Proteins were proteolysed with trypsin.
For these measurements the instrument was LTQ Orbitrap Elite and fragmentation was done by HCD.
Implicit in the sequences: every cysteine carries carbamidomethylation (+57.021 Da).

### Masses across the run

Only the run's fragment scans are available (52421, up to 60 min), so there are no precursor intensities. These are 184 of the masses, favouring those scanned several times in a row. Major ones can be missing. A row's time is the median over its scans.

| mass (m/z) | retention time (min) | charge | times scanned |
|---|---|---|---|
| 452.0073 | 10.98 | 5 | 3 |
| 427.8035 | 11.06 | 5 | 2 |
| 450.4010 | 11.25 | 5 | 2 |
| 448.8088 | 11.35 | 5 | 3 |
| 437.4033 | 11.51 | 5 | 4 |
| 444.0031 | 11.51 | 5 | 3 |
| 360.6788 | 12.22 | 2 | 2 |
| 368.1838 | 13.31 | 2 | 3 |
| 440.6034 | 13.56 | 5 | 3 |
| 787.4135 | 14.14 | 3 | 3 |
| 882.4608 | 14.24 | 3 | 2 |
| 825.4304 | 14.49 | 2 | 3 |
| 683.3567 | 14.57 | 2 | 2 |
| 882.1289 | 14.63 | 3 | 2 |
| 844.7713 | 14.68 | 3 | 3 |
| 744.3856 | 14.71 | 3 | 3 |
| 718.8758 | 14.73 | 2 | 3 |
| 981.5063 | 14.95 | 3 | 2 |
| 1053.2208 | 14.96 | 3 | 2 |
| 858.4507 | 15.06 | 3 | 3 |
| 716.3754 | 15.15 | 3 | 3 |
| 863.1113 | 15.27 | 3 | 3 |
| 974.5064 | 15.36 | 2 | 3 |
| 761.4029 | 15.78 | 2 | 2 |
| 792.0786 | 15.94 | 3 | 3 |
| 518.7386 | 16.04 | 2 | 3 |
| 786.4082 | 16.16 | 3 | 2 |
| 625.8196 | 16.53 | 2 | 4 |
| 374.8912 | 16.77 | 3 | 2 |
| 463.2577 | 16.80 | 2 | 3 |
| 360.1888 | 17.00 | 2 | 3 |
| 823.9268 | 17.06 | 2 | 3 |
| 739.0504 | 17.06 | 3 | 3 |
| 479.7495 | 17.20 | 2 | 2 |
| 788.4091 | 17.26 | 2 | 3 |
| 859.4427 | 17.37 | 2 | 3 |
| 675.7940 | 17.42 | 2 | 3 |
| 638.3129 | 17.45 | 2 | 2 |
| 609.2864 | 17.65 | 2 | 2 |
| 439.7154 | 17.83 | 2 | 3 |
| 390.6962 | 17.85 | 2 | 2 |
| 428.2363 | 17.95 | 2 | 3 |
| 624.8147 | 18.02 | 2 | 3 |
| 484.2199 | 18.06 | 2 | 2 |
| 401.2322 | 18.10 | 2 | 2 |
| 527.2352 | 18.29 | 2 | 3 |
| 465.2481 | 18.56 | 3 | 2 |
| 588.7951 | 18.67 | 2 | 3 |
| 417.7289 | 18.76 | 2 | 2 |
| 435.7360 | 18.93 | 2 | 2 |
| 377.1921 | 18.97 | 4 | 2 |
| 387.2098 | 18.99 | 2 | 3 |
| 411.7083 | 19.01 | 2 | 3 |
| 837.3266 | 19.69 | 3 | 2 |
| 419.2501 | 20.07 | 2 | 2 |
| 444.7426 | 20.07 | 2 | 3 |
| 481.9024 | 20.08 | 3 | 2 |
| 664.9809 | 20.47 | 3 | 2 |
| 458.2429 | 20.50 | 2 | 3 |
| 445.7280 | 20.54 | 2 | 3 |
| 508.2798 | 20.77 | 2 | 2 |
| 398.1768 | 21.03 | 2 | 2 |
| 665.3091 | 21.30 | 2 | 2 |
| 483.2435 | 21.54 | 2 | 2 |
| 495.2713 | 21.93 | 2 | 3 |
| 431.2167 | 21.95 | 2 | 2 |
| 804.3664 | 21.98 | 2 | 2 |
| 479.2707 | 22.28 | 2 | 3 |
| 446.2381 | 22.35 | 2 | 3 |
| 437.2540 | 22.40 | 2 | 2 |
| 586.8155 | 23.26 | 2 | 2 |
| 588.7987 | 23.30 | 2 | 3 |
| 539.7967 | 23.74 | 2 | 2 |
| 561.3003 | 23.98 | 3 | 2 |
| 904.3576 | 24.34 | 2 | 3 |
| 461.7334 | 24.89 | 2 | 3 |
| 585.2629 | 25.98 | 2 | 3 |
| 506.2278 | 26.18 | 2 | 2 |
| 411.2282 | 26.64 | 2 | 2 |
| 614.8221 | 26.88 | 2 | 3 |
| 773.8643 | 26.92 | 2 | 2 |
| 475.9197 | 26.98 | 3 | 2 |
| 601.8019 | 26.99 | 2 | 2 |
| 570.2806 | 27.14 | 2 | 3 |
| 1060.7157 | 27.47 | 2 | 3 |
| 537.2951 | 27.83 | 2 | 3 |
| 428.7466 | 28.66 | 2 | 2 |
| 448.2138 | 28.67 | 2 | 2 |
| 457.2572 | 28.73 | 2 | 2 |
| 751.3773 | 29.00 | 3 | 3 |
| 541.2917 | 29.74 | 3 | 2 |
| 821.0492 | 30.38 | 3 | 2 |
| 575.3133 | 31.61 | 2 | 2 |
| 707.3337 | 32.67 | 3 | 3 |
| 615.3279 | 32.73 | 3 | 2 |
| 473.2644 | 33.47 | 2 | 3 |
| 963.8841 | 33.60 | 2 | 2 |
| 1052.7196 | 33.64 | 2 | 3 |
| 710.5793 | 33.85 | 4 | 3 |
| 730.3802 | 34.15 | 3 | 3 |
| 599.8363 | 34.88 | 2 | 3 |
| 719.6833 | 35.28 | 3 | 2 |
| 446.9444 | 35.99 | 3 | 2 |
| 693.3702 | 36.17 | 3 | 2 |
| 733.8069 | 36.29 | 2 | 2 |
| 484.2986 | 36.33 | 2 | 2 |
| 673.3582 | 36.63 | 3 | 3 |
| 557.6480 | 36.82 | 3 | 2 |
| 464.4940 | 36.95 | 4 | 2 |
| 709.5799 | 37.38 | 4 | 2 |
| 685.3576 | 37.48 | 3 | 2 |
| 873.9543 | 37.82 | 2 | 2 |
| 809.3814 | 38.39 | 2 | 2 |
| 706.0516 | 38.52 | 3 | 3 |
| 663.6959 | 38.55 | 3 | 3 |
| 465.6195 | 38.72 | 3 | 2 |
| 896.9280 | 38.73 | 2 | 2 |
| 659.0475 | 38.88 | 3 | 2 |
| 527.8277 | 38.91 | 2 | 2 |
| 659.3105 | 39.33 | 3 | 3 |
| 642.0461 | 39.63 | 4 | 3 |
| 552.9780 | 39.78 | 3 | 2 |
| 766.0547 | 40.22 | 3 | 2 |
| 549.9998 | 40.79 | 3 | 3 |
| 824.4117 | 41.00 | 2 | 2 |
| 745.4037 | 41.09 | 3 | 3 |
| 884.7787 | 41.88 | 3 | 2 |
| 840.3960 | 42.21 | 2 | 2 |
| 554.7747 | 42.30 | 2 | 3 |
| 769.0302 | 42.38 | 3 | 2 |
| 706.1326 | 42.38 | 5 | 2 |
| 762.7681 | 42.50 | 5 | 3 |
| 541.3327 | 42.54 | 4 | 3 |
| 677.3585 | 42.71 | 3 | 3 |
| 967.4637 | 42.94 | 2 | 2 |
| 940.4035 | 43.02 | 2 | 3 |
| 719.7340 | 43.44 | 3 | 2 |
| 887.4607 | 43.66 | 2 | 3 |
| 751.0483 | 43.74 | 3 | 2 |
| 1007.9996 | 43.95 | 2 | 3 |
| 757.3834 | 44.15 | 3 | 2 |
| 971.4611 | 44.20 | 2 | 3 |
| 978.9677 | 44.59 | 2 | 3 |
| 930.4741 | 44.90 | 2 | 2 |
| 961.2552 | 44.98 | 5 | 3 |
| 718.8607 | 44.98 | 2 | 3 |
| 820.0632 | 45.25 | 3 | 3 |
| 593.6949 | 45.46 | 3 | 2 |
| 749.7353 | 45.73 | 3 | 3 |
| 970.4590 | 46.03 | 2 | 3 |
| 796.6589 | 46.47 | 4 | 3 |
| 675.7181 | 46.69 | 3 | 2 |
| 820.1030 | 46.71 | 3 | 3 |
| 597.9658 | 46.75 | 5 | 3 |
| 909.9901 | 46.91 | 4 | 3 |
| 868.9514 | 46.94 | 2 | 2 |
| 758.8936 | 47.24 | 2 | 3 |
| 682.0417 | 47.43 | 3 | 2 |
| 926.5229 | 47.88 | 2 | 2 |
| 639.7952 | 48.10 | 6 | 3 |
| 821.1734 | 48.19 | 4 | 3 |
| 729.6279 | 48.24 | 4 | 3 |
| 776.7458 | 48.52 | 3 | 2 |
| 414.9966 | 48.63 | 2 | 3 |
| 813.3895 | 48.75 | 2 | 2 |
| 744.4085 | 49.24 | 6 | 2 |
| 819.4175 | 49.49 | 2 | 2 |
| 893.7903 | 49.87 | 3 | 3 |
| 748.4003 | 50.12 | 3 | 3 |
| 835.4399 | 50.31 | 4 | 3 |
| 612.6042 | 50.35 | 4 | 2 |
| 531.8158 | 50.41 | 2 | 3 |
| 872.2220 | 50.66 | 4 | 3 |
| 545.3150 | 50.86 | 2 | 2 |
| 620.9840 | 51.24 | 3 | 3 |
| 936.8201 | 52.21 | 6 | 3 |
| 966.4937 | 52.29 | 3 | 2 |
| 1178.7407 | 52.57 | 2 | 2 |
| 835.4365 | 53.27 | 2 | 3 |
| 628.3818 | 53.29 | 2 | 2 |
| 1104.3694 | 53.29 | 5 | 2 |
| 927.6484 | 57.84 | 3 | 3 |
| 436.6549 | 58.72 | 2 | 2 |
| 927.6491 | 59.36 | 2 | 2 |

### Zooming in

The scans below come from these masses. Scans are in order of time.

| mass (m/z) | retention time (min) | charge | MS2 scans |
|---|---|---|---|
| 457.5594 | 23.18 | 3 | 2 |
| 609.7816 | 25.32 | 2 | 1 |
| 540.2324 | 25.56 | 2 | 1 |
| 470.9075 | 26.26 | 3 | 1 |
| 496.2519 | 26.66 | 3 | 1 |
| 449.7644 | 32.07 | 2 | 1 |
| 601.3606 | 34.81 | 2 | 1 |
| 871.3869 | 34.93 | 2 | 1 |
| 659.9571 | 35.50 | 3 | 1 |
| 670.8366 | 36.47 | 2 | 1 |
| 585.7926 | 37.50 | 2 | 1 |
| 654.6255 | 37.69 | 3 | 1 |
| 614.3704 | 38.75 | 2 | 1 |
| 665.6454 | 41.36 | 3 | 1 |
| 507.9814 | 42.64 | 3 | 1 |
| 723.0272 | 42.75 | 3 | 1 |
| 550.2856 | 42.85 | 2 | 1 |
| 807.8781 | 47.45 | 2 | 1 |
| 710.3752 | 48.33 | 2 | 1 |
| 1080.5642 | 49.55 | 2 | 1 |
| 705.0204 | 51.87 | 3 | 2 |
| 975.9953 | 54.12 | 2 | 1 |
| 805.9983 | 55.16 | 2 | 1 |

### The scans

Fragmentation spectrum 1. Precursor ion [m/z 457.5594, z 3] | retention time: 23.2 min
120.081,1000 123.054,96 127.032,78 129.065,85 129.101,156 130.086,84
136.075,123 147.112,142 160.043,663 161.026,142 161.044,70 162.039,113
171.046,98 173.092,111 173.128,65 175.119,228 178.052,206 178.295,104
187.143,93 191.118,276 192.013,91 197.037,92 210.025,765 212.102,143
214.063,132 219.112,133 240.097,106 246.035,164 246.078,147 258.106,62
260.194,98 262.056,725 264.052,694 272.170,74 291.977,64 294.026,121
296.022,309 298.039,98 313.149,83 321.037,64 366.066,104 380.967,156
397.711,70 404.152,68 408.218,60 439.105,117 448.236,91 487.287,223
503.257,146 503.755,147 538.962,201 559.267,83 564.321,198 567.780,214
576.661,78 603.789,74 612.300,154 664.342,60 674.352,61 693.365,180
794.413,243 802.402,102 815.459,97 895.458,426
Ions assigned: 175.119 is y1 +R, 564.321 is y4 +NFK, 693.365 is y5 +E, 794.413 is y6 +T, 397.711 is y6 2+, 895.458 is y7 +T, 448.236 is y7 2+, 612.300 is y10 2+ +AEQ, 219.112 is b2 +FA, 503.257 is y8-H2O 2+, 503.755 is y8-NH3 2+, 567.780 is y9-H2O 2+, 603.789 is y10-NH3 2+, 191.118 is a2, 120.081 is immonium F
Candidate: FAEQTTENFKR [0.99]

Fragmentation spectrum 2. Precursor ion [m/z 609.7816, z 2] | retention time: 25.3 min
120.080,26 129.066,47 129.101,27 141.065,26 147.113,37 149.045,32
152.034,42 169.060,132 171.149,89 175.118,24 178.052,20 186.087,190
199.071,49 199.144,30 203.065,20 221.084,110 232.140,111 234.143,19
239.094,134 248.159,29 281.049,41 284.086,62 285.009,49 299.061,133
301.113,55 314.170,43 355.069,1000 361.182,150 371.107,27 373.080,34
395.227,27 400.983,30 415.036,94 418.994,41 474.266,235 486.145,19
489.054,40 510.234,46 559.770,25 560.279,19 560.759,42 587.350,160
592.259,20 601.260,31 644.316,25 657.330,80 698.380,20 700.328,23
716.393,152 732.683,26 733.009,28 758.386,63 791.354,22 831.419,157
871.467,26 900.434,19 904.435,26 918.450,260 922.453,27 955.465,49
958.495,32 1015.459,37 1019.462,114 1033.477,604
Ions assigned: 175.118 is y1 +R, 232.140 is y2 +G, 361.182 is y3 +E, 474.266 is y4 +I, 587.350 is y5 +I, 716.393 is y6 +E, 831.419 is y7 +D, 918.450 is y8 +S, 1033.477 is y9 +D, 186.087 is b2 +GQ, 301.113 is b3 +D, 698.380 is y6-H2O, 900.434 is y8-H2O, 1015.459 is y9-H2O, 169.060 is b2-NH3, 284.086 is b3-NH3, 486.145 is b5-NH3, 203.065 is internal DS
Candidate: GQDSDEIIEGR [0.99]
Apparently also in the isolation window: VVDLM[Oxidation]AHMASK (2+), giving 147.113 is y1, 199.144 is b2, 234.143 is y2, 314.170 is b3, 644.316 is y6, 791.354 is y7, 904.435 is y8, 1019.462 is y9

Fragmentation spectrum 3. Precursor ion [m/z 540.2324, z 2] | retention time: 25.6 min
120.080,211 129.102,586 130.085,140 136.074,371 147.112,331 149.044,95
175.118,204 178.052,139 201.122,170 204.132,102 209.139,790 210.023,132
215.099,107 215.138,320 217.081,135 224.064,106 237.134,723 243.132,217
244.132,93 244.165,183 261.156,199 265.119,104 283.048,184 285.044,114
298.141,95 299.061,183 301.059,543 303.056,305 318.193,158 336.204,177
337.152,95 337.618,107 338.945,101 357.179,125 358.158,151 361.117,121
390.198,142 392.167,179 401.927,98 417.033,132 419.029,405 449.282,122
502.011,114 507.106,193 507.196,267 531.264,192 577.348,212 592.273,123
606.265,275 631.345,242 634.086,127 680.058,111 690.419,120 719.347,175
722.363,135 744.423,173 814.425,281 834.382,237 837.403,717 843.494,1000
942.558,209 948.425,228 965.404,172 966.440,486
Ions assigned: 175.118 is y1 +R, 392.167 is y3 +GC, 507.196 is y4 +D, 606.265 is y5 +V, 719.347 is y6 +L, 834.382 is y7 +D, 948.425 is y8 +N, 361.117 is b3 +MND
Candidate: MNDLVDGCR [0.90]

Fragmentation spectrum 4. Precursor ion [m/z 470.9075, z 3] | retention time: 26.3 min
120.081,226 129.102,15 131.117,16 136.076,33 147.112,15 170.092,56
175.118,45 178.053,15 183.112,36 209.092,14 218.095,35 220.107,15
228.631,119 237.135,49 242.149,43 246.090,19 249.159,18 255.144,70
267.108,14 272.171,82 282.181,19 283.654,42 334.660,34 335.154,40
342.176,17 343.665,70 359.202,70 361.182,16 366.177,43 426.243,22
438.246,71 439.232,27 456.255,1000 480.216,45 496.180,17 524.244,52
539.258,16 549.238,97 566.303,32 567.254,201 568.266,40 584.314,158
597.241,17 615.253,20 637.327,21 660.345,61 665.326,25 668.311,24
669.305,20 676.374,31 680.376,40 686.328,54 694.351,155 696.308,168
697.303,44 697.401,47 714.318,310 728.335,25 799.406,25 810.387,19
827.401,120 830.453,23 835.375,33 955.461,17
Ions assigned: 175.118 is y1 +R, 272.171 is y2 +P, 359.202 is y3 +S, 456.255 is y4 +P, 228.631 is y4 2+, 584.314 is y5 +Q, 697.401 is y6 +L, 237.135 is b2 +VH, 366.177 is b3 +E, 480.216 is b4 +N, 567.254 is b5 +S, 714.318 is b6 +F, 827.401 is b7 +L, 955.461 is b8 +Q, 255.144 is y2-NH3, 342.176 is y3-NH3, 438.246 is y4-H2O, 439.232 is y4-NH3, 566.303 is y5-H2O, 283.654 is y5-H2O 2+, 680.376 is y6-NH3, 549.238 is b5-H2O, 696.308 is b6-H2O, 539.258 is a5, 686.328 is a6, 799.406 is a7, 242.149 is internal LQ, 267.108 is internal HE, 120.081 is immonium F
Candidate: VHENSFLQPSPR [0.99]

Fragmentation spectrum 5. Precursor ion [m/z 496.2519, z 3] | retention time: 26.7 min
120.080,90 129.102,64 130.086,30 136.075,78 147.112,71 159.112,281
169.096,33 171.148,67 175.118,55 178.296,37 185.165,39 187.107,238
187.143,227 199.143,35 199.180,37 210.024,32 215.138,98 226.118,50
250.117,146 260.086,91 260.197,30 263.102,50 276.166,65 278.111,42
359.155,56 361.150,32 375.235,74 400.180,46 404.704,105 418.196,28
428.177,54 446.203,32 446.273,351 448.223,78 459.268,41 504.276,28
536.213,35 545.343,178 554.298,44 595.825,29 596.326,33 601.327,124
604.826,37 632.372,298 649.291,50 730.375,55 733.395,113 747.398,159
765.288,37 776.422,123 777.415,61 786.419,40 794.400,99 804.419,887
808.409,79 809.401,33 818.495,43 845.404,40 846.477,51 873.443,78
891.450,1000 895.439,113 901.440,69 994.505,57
Ions assigned: 175.118 is y1 +R, 459.268 is y5, 596.326 is y6 +H, 808.409 is y8 +PD, 404.704 is y8 2+, 895.439 is y9 +S, 448.223 is y9 2+, 994.505 is y10 +V, 554.298 is y11 2+ +I, 604.826 is y12 2+ +T, 278.111 is b2 +NY, 595.825 is y12-H2O 2+, 361.150 is b3-H2O, 250.117 is a2, 136.075 is immonium Y
Candidate: NYTIVSPDHGGAVR selected as M+1 [0.90]

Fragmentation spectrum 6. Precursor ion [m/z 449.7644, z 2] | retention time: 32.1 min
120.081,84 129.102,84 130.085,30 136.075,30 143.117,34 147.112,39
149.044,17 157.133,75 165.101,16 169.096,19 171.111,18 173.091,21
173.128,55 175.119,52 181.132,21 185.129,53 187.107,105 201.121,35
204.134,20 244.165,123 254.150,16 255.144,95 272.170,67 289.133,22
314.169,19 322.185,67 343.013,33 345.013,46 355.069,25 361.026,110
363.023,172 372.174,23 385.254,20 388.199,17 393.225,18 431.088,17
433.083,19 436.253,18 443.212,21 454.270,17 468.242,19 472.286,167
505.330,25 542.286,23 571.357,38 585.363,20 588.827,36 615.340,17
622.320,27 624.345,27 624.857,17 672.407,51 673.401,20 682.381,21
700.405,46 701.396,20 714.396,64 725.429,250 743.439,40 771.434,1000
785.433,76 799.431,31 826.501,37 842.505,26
Ions assigned: 147.112 is y1 +K, 244.165 is y2 +P, 472.286 is y4 +EV, 585.363 is y5 +I, 714.396 is y6 +E, 785.433 is y7 +A, 393.225 is y7 2+, 185.129 is b2 +LA, 314.169 is b3 +E, 129.102 is y1-H2O, 130.085 is y1-NH3, 454.270 is y4-H2O, 157.133 is a2
Candidate: LAEIEVPK [0.99]

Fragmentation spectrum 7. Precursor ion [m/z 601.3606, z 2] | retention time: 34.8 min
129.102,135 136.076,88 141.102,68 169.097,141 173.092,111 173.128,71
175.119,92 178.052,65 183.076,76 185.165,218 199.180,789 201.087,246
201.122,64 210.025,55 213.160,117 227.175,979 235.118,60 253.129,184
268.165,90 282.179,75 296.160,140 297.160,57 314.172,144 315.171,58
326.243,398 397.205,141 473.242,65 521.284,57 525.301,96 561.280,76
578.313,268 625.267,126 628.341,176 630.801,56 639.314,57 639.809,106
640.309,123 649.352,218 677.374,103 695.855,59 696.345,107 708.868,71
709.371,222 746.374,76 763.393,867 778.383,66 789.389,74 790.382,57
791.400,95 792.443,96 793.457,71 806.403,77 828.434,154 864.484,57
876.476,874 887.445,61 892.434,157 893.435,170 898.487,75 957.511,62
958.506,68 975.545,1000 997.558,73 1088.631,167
Ions assigned: 578.313 is y6, 649.352 is y7 +A, 763.393 is y8 +N, 876.476 is y9 +I, 975.545 is y10 +V, 1088.631 is y11 +L, 227.175 is b2 +IL, 326.243 is b3 +V, 129.102 is y1-H2O, 746.374 is y8-NH3, 199.180 is a2, 173.128 is internal SI-CO, 185.165 is internal LV-CO, 201.122 is internal SI, 213.160 is internal LV
Candidate: ILVINAGSSSIK [0.99]

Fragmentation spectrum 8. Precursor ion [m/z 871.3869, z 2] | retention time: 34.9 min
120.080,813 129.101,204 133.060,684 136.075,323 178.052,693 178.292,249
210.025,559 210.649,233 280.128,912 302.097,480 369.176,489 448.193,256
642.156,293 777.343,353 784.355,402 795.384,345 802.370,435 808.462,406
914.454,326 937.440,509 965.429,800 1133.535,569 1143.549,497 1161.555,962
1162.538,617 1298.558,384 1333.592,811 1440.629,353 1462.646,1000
Ions assigned: 133.060 is y1 +N, 280.128 is y2 +F, 777.343 is y7, 1298.558 is y11, 802.370 is b7, 965.429 is b8 +Y, 1161.555 is b10 +PV, 1333.592 is b12 +GD, 1462.646 is b13 +E, 784.355 is b7-H2O, 1143.549 is b10-H2O, 937.440 is a8, 302.097 is internal GDE, 369.176 is internal PVGD, 120.080 is immonium F, 136.075 is immonium Y
Candidate: ESLNDSRYPVGDEFN [0.99]

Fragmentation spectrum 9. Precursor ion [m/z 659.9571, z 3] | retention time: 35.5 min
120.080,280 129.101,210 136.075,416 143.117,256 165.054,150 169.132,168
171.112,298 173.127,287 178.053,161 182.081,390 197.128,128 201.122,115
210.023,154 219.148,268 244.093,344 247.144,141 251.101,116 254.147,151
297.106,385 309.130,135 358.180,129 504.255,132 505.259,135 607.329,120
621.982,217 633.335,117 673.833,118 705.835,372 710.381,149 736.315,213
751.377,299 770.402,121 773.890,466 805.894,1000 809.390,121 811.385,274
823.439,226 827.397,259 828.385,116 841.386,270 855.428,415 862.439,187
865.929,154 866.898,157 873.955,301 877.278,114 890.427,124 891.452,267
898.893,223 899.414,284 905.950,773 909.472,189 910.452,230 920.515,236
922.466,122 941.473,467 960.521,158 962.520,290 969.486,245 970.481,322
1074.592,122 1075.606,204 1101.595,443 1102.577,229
Ions assigned: 182.081 is y1 +Y, 297.106 is y2 +D, 891.452 is y7, 1101.595 is y9 +PI, 309.130 is b4, 877.278 is b8, 736.315 is b13 2+, 841.386 is b15 2+ +PI, 898.893 is b16 2+ +D, 136.075 is immonium Y
Candidate: GGGHCM[Oxidation]TCPIIRDPIDY [0.90]

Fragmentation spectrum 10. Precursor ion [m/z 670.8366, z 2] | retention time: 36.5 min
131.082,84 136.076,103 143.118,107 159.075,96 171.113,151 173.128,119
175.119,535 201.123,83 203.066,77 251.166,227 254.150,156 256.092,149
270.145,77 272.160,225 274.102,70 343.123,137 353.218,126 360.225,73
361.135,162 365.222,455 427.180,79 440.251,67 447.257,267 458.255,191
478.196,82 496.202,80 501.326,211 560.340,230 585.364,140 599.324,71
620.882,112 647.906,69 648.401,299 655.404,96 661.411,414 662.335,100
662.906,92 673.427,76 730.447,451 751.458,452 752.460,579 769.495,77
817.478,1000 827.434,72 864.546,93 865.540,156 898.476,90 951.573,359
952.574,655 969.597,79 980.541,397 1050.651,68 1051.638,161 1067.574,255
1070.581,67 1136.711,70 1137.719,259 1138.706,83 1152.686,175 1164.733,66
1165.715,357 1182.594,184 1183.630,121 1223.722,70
Ions assigned: 360.225 is y3 +NVK, 447.257 is y4 +S, 560.340 is y5 +L, 673.427 is y6 +L, 730.447 is y7 +G, 817.478 is y8 +S, 980.541 is y9 +Y, 1067.574 is y10 +S, 1182.594 is y11 +D, 159.075 is b2 +AS, 274.102 is b3 +D, 361.135 is b4 +S, 256.092 is b3-H2O, 343.123 is b4-H2O, 131.082 is a2, 136.076 is immonium Y
Candidate: ASDSYSGLLSNVK [0.99]

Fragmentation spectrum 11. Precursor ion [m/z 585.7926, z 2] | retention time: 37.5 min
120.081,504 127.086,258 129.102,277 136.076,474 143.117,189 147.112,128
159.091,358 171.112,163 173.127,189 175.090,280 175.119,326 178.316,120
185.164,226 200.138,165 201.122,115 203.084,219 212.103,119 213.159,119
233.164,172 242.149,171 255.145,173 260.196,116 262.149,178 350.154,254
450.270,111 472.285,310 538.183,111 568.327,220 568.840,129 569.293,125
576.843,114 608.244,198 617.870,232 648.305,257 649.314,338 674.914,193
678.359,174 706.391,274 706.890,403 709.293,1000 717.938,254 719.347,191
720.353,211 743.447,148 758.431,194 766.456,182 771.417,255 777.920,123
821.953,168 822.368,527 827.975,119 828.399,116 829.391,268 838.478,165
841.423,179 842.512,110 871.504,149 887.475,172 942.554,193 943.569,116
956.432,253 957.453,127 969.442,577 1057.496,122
Ions assigned: 175.119 is y1 +R, 678.359 is y5, 841.423 is y6 +Y, 1057.496 is y8 +TD, 120.081 is immonium F, 136.076 is immonium Y
Candidate: LTDYFLQDR [0.90]

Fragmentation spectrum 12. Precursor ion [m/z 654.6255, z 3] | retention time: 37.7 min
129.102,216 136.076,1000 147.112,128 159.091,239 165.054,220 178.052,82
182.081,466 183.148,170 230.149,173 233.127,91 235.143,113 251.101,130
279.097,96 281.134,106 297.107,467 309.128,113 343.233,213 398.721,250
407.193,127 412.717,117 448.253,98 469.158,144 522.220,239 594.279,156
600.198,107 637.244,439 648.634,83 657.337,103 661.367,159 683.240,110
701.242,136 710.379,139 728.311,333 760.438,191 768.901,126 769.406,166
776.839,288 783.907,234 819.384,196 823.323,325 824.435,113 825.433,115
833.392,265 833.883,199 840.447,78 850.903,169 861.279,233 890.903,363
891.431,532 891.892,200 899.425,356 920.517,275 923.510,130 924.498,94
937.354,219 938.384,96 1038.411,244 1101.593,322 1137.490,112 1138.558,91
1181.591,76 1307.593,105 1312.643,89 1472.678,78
Relative to scan 9, this peptide measures about 15.99 Da lighter. The peaks in common include scan 9's b4, y1, y2 and y9. Shifted by that mass, divided by the ion's charge: scan 9's b8 to 861.279, b13 2+ to 728.311, b15 2+ to 833.392, b16 2+ to 890.903.
Ions assigned: 182.081 is y1 +Y, 297.107 is y2 +D, 1101.593 is y9, 309.128 is b4, 469.158 is b5 +C, 600.198 is b6 +M, 701.242 is b7 +T, 861.279 is b8 +C, 728.311 is b13 2+, 776.839 is b14 2+ +P, 833.392 is b15 2+ +I, 890.903 is b16 2+ +D, 279.097 is y2-H2O, 683.240 is b7-H2O, 281.134 is a4, 648.634 is prec-H2O 3+, 136.076 is immonium Y
Candidate: GGGHCMTCPIIRDPIDY [0.99]

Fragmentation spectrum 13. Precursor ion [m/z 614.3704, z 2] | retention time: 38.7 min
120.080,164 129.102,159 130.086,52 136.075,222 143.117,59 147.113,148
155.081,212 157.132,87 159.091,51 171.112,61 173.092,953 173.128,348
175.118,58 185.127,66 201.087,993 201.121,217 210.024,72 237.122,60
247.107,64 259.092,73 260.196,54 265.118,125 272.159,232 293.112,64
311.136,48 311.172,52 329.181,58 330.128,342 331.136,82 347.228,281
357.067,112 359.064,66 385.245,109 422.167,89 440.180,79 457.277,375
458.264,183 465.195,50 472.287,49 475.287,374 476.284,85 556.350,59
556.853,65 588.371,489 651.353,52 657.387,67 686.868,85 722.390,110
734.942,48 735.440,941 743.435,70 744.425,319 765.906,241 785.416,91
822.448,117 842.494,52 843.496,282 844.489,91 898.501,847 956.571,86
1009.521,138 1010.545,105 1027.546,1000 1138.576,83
Ions assigned: 147.113 is y1 +K, 457.277 is y4 +PNV, 657.387 is y6 +SI, 744.425 is y7 +S, 843.496 is y8 +V, 956.571 is y9 +L, 201.121 is b2 +TV, 272.159 is b3 +A, 385.245 is b4 +L, 129.102 is y1-H2O, 130.086 is y1-NH3, 173.128 is a2
Candidate: TVALVSSIPNVK [0.99]
Apparently also in the isolation window: AEEYFIQSLK (2+), giving 201.087 is b2, 260.196 is y2, 330.128 is b3, 347.228 is y3, 475.287 is y4, 588.371 is y5, 735.440 is y6, 898.501 is y7, 1027.546 is y8

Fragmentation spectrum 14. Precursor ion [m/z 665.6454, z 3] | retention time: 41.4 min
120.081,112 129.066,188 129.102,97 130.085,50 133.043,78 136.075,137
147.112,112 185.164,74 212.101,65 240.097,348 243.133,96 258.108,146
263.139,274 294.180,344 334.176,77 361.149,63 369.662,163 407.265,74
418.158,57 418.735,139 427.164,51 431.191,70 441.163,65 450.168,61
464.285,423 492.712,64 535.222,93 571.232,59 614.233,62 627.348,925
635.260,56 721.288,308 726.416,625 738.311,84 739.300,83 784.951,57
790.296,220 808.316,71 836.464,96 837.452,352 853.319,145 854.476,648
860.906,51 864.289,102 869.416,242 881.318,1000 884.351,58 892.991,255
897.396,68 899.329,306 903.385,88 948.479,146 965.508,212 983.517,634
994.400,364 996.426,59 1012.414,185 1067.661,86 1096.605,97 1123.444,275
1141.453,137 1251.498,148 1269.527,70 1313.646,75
Ions assigned: 147.112 is y1 +K, 294.180 is y2 +F, 407.265 is y3 +L, 464.285 is y4 +G, 627.348 is y5 +Y, 726.416 is y6 +V, 854.476 is y7 +Q, 983.517 is y8 +E, 1096.605 is y9 +I, 1313.646 is y11 +GC, 869.416 is y15 2+, 258.108 is b2 +EQ, 739.300 is b7, 899.329 is b8 +C, 450.168 is b8 2+, 1012.414 is b9 +I, 1141.453 is b10 +E, 571.232 is b10 2+, 635.260 is b11 2+ +Q, 129.102 is y1-H2O, 130.085 is y1-NH3, 837.452 is y7-NH3, 965.508 is y8-H2O, 860.906 is y15-NH3 2+, 240.097 is b2-H2O, 535.222 is b5-H2O, 721.288 is b7-H2O, 361.149 is b7-H2O 2+, 881.318 is b8-H2O, 441.163 is b8-H2O 2+, 994.400 is b9-H2O, 1123.444 is b10-H2O, 1251.498 is b11-H2O, 243.133 is internal IE, 263.139 is internal VY, 334.176 is internal YGL, 120.081 is immonium F, 133.043 is immonium C(cam), 136.075 is immonium Y
Candidate: EQGTHEGCIEQVYGLFK [0.99]

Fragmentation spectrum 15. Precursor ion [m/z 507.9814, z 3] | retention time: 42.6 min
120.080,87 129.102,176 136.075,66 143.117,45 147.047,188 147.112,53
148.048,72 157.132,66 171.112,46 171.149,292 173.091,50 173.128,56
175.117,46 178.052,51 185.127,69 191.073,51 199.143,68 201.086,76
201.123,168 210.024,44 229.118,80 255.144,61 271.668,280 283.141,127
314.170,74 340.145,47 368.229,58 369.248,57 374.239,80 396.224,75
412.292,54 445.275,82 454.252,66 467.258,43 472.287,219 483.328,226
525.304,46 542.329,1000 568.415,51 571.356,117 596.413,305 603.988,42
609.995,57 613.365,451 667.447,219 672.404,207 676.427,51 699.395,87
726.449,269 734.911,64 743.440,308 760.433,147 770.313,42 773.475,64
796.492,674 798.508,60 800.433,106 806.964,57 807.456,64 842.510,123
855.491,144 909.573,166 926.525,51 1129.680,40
Ions assigned: 147.112 is y1 +K, 374.239 is y3 +NL, 445.275 is y4 +A, 542.329 is y5 +P, 271.668 is y5 2+, 613.365 is y6 +A, 726.449 is y7 +L, 855.491 is y8 +E, 926.525 is y9 +A, 412.292 is b4, 483.328 is b5 +A, 596.413 is b6 +L, 667.447 is b7 +A, 796.492 is b8 +E, 909.573 is b9 +L, 129.102 is y1-H2O, 525.304 is y5-NH3, 568.415 is a6, 143.117 is internal VA-CO, 157.132 is internal AL-CO, 171.112 is internal VA, 173.091 is internal AE-CO, 185.127 is internal AL, 201.086 is internal AE, 283.141 is internal PAN, 314.170 is internal LAE, 369.248 is internal ALAL, 396.224 is internal PANL
Candidate: KVALALAELAPANLK [0.99]

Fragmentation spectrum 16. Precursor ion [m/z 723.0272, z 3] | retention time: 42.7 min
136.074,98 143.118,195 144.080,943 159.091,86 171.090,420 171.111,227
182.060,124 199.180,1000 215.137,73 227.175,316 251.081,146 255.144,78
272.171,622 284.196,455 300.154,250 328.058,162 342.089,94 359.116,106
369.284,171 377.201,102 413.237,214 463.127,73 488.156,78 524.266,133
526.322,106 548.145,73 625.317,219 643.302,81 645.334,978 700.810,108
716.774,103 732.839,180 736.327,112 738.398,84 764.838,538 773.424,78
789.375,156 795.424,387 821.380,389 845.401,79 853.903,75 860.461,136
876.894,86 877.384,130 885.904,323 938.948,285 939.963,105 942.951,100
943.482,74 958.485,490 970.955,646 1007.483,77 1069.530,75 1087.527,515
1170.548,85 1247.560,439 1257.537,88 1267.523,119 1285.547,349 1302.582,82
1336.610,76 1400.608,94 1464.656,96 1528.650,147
Ions assigned: 272.171 is y2 +PR, 645.334 is y5 +PFE, 773.424 is y6 +K, 860.461 is y7 +S, 1170.548 is y9 +YM[Oxidation], 643.302 is y10 2+ +D, 1400.608 is y11 +D, 700.810 is y11 2+, 736.327 is y12 2+ +A, 764.838 is y13 2+ +G, 821.380 is y14 2+ +L, 885.904 is y15 2+ +E, 970.955 is y17 2+ +GL, 227.175 is b2 +II, 284.196 is b3 +G, 526.322 is b5 +LE, 255.144 is y2-NH3, 1336.610 is y11-CH4SO, 732.839 is y13-CH4SO 2+, 789.375 is y14-CH4SO 2+, 853.903 is y15-CH4SO 2+, 876.894 is y15-H2O 2+, 877.384 is y15-NH3 2+, 938.948 is y17-CH4SO 2+, 199.180 is a2, 143.118 is internal IG-CO, 171.111 is internal IG, 300.154 is internal GLE, 359.116 is internal GADD, 413.237 is internal IGLE, 136.074 is immonium Y
Candidate: IIGLELGADDYM[Oxidation]SKPFEPR [0.99]

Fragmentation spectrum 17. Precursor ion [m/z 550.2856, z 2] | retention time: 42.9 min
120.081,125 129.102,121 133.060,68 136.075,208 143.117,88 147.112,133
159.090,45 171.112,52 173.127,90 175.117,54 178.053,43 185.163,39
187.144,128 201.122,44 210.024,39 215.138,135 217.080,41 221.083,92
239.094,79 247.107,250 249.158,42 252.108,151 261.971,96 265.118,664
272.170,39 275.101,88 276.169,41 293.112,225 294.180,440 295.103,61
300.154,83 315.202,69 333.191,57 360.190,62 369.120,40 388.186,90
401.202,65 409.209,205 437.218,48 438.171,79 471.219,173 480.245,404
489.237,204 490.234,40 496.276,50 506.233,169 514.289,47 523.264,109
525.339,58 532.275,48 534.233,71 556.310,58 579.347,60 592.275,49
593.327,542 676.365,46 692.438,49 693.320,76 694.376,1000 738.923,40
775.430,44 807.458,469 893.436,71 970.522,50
Ions assigned: 147.112 is y1 +K, 294.180 is y2 +F, 409.209 is y3 +D, 480.245 is y4 +A, 593.327 is y5 +L, 694.376 is y6 +T, 807.458 is y7 +L, 970.522 is y8 +Y, 293.112 is b2 +EY, 129.102 is y1-H2O, 276.169 is y2-H2O, 676.365 is y6-H2O, 275.101 is b2-H2O, 388.186 is b3-H2O, 489.237 is b4-H2O, 265.118 is a2, 187.144 is internal LT-CO, 215.138 is internal LT, 300.154 is internal LAD, 401.202 is internal TLAD, 120.081 is immonium F, 136.075 is immonium Y
Candidate: EYLTLADFK [0.99]

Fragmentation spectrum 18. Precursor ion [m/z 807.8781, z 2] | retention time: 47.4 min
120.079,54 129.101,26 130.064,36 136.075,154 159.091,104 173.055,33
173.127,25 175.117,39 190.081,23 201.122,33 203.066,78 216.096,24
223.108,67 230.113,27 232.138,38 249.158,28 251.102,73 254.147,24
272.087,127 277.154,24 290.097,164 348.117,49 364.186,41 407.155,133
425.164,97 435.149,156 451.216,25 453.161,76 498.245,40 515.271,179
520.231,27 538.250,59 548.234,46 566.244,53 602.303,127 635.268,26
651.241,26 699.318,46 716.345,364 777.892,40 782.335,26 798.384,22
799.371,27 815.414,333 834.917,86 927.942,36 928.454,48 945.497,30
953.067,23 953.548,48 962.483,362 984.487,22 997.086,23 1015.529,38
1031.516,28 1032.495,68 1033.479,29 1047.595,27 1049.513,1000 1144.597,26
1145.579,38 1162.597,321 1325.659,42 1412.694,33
Ions assigned: 175.117 is y1 +R, 232.138 is y2 +G, 515.271 is y4 +PW, 602.303 is y5 +S, 716.345 is y6 +N, 815.414 is y7 +V, 962.483 is y8 +F, 1049.513 is y9 +S, 1162.597 is y10 +L, 1325.659 is y11 +Y, 1412.694 is y12 +S, 203.066 is b2 +SD, 290.097 is b3 +S, 453.161 is b4 +Y, 566.244 is b5 +L, 498.245 is y4-NH3, 699.318 is y6-NH3, 798.384 is y7-NH3, 1032.495 is y9-NH3, 1144.597 is y10-H2O, 1145.579 is y10-NH3, 272.087 is b3-H2O, 435.149 is b4-H2O, 548.234 is b5-H2O, 635.268 is b6-H2O, 782.335 is b7-H2O, 425.164 is a4, 538.250 is a5, 799.371 is prec-NH3 2+, 173.127 is internal LS-CO, 201.122 is internal LS, 223.108 is internal SY-CO, 249.158 is internal YL-CO, 251.102 is internal SY, 277.154 is internal YL, 364.186 is internal SYL, 451.216 is internal SYLS, 120.079 is immonium F, 136.075 is immonium Y, 159.091 is immonium W
Candidate: SDSYLSFVNSPWGR [0.99]

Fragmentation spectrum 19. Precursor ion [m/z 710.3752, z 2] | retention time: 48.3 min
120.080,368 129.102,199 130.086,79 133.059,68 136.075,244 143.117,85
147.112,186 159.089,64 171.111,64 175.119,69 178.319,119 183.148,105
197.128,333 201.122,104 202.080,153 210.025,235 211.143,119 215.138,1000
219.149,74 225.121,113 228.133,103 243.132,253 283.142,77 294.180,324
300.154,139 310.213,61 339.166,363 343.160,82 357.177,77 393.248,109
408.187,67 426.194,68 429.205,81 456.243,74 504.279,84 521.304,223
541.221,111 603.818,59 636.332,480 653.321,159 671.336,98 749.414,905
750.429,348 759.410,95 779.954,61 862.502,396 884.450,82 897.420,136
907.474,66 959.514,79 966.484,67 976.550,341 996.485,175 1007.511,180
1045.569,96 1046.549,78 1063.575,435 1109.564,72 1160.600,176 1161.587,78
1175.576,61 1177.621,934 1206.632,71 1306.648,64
Ions assigned: 147.112 is y1 +K, 294.180 is y2 +F, 393.248 is y3 +V, 521.304 is y4 +Q, 636.332 is y5 +D, 749.414 is y6 +L, 862.502 is y7 +I, 976.550 is y8 +N, 1063.575 is y9 +S, 1177.621 is y10 +N, 243.132 is b2 +EI, 357.177 is b3 +N, 671.336 is b6 +SNI, 129.102 is y1-H2O, 130.086 is y1-NH3, 504.279 is y4-NH3, 959.514 is y8-NH3, 1045.569 is y9-H2O, 1046.549 is y9-NH3, 1160.600 is y10-NH3, 225.121 is b2-H2O, 339.166 is b3-H2O, 426.194 is b4-H2O, 541.221 is b5-NH3, 653.321 is b6-H2O, 215.138 is a2, 202.080 is internal NS, 228.133 is internal IN, 343.160 is internal DQV, 429.205 is internal INSN, 456.243 is internal NILD, 120.080 is immonium F
Candidate: EINSNILDQVFK [0.99]

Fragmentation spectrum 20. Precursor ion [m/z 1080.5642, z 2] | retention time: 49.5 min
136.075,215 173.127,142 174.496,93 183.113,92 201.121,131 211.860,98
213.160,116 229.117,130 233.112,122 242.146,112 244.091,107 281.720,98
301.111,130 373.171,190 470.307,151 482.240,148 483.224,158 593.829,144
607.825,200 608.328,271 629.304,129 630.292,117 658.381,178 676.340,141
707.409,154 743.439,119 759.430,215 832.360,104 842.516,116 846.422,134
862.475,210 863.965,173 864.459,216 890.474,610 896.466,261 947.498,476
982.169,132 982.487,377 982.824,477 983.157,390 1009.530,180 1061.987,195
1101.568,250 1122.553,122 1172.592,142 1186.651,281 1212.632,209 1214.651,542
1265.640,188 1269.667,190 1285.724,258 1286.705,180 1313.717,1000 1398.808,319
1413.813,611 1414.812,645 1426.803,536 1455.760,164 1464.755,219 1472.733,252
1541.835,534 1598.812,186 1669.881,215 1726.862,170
Ions assigned: 233.112 is y2 +DV, 846.422 is y8, 1212.632 is y12, 1269.667 is y13 +G, 470.307 is b4, 658.381 is b6 +ST, 759.430 is b7 +T, 890.474 is b8 +M, 947.498 is b9 +G, 1101.568 is b11 +PG, 1214.651 is b12 +L, 607.825 is b12 2+, 1313.717 is b13 +V, 1426.803 is b14 +I, 1541.835 is b15 +D, 1669.881 is b16 +Q, 863.965 is b17 2+ +G, 862.475 is a8, 1186.651 is a12, 1285.724 is a13, 1398.808 is a14, 301.111 is internal DQG, 373.171 is internal GSLD, 608.328 is b12 2+ M+1
Candidate: RVTLSTTMGPGLVIDQGSLDV selected as M+1 [0.99]

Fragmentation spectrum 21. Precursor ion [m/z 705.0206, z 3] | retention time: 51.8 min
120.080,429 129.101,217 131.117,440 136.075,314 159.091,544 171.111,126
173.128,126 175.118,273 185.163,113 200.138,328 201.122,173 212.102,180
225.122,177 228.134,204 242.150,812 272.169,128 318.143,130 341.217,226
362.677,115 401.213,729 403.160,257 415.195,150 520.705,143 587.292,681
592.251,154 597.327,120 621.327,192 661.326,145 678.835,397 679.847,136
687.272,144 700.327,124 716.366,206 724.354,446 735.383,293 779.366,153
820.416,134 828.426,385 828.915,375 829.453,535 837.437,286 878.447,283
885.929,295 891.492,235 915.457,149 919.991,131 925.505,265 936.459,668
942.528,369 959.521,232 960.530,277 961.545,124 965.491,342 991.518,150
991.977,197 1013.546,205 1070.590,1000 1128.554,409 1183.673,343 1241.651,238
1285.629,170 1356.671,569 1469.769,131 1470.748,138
Ions assigned: 175.118 is y1 +R, 401.213 is y3 +PE, 587.292 is y4 +W, 724.354 is y5 +H, 362.677 is y5 2+, 837.437 is y6 +L, 965.491 is y7 +Q, 1128.554 is y8 +Y, 1241.651 is y9 +L, 621.327 is y9 2+, 1356.671 is y10 +D, 678.835 is y10 2+, 1469.769 is y11 +I, 735.383 is y11 2+, 828.426 is y12 2+ +W, 885.929 is y13 2+ +D, 936.459 is y14 2+ +T, 242.150 is b2 +LQ, 820.416 is y6-NH3, 991.977 is y15-NH3 2+, 225.122 is b2-NH3, 403.160 is internal TDW, 415.195 is internal DWI, 136.075 is immonium Y, 159.091 is immonium W
Candidate: LQTDWIDLYQLHWPER [0.99]

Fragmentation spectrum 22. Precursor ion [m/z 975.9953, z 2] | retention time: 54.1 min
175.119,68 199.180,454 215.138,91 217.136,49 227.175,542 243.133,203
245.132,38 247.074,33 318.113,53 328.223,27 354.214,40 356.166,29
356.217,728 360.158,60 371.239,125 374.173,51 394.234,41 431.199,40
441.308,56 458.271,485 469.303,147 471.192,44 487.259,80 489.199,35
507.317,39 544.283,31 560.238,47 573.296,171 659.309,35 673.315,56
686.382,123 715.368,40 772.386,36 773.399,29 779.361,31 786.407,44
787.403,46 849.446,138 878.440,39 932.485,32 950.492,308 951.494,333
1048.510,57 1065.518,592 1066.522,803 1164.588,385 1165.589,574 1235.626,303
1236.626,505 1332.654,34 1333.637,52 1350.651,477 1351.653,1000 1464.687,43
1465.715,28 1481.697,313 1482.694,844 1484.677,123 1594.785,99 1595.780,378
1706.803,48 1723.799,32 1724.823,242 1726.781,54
Ions assigned: 175.119 is y1 +R, 371.239 is y3 +PV, 458.271 is y4 +S, 573.296 is y5 +D, 686.382 is y6 +I, 849.446 is y7 +Y, 950.492 is y8 +T, 1065.518 is y9 +D, 1164.588 is y10 +V, 1235.626 is y11 +A, 1350.651 is y12 +D, 1481.697 is y13 +M, 1594.785 is y14 +L, 227.175 is b2 +IL, 356.217 is b3 +E, 469.303 is b4 +L, 715.368 is b6 +MD, 786.407 is b7 +A, 354.214 is y3-NH3, 932.485 is y8-H2O, 1706.803 is y15-NH3, 199.180 is a2, 328.223 is a3, 441.308 is a4, 215.138 is internal LE-CO, 217.136 is internal LM-CO, 243.133 is internal LE, 245.132 is internal LM, 247.074 is internal MD, 318.113 is internal MDA, 356.166 is internal ELM-H2O, 360.158 is internal LMD, 374.173 is internal ELM, 487.259 is internal LELM, 489.199 is internal ELMD, 951.494 is y8 M+1, 1066.522 is y9 M+1, 1165.589 is y10 M+1, 1236.626 is y11 M+1, 1351.653 is y12 M+1, 1482.694 is y13 M+1, 1595.780 is y14 M+1
Candidate: ILELMDAVDTYIDSPVR selected as M+1 [0.99]

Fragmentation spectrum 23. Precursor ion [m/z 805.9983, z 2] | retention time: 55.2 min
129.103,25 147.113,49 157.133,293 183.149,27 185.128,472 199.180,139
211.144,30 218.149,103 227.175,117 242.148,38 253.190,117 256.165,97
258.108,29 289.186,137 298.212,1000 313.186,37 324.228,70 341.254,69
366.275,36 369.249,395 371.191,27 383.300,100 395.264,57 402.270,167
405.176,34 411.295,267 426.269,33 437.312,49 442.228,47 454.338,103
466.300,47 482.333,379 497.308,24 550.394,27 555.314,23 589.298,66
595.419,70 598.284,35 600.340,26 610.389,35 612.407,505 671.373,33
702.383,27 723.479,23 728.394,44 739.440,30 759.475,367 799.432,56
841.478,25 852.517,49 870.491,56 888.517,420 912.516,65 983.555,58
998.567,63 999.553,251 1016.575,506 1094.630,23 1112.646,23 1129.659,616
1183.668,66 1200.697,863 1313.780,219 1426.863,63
Ions assigned: 147.113 is y1 +K, 218.149 is y2 +A, 289.186 is y3 +A, 402.270 is y4 +L, 612.407 is y6 +PI, 759.475 is y7 +F, 888.517 is y8 +E, 1016.575 is y9 +Q, 1129.659 is y10 +L, 1200.697 is y11 +A, 1313.780 is y12 +I, 1426.863 is y13 +L, 185.128 is b2 +AI, 298.212 is b3 +L, 411.295 is b4 +I, 482.333 is b5 +A, 595.419 is b6 +L, 723.479 is b7 +Q, 852.517 is b8 +E, 129.103 is y1-H2O, 998.567 is y9-H2O, 999.553 is y9-NH3, 1183.668 is y11-NH3, 157.133 is a2, 383.300 is a4, 454.338 is a5, 183.149 is internal PI-CO, 199.180 is internal IL-CO, 211.144 is internal PI, 227.175 is internal IL, 242.148 is internal LQ, 256.165 is internal LAA, 258.108 is internal QE, 313.186 is internal ALQ, 324.228 is internal PIL, 369.249 is internal ILAA, 371.191 is internal LQE, 395.264 is internal PILA, 405.176 is internal QEF, 426.269 is internal IALQ, 442.228 is internal ALQE, 466.300 is internal PILAA
Candidate: AILIALQEFPILAAK [0.99]

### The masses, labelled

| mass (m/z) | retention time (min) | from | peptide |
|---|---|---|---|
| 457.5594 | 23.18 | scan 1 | FAEQTTENFKR |
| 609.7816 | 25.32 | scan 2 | GQDSDEIIEGR |
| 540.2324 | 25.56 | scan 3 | MNDLVDGCR |
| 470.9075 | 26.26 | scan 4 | VHENSFLQPSPR |
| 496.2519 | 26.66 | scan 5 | NYTIVSPDHGGAVR selected as M+1 |
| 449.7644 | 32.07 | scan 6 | LAEIEVPK |
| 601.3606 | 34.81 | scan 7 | ILVINAGSSSIK |
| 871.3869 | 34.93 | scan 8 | ESLNDSRYPVGDEFN |
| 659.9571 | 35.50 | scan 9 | GGGHCM[Oxidation]TCPIIRDPIDY |
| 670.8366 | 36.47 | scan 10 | ASDSYSGLLSNVK |
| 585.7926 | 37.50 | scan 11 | LTDYFLQDR |
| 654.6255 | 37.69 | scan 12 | GGGHCMTCPIIRDPIDY |
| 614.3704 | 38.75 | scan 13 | TVALVSSIPNVK |
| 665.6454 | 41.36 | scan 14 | EQGTHEGCIEQVYGLFK |
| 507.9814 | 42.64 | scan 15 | KVALALAELAPANLK |
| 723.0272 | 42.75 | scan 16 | IIGLELGADDYM[Oxidation]SKPFEPR |
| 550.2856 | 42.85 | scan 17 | EYLTLADFK |
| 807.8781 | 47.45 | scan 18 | SDSYLSFVNSPWGR |
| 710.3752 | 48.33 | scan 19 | EINSNILDQVFK |
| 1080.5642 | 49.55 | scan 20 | RVTLSTTMGPGLVIDQGSLDV selected as M+1 |
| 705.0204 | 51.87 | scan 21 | LQTDWIDLYQLHWPER |
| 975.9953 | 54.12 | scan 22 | ILELMDAVDTYIDSPVR selected as M+1 |
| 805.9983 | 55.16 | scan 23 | AILIALQEFPILAAK |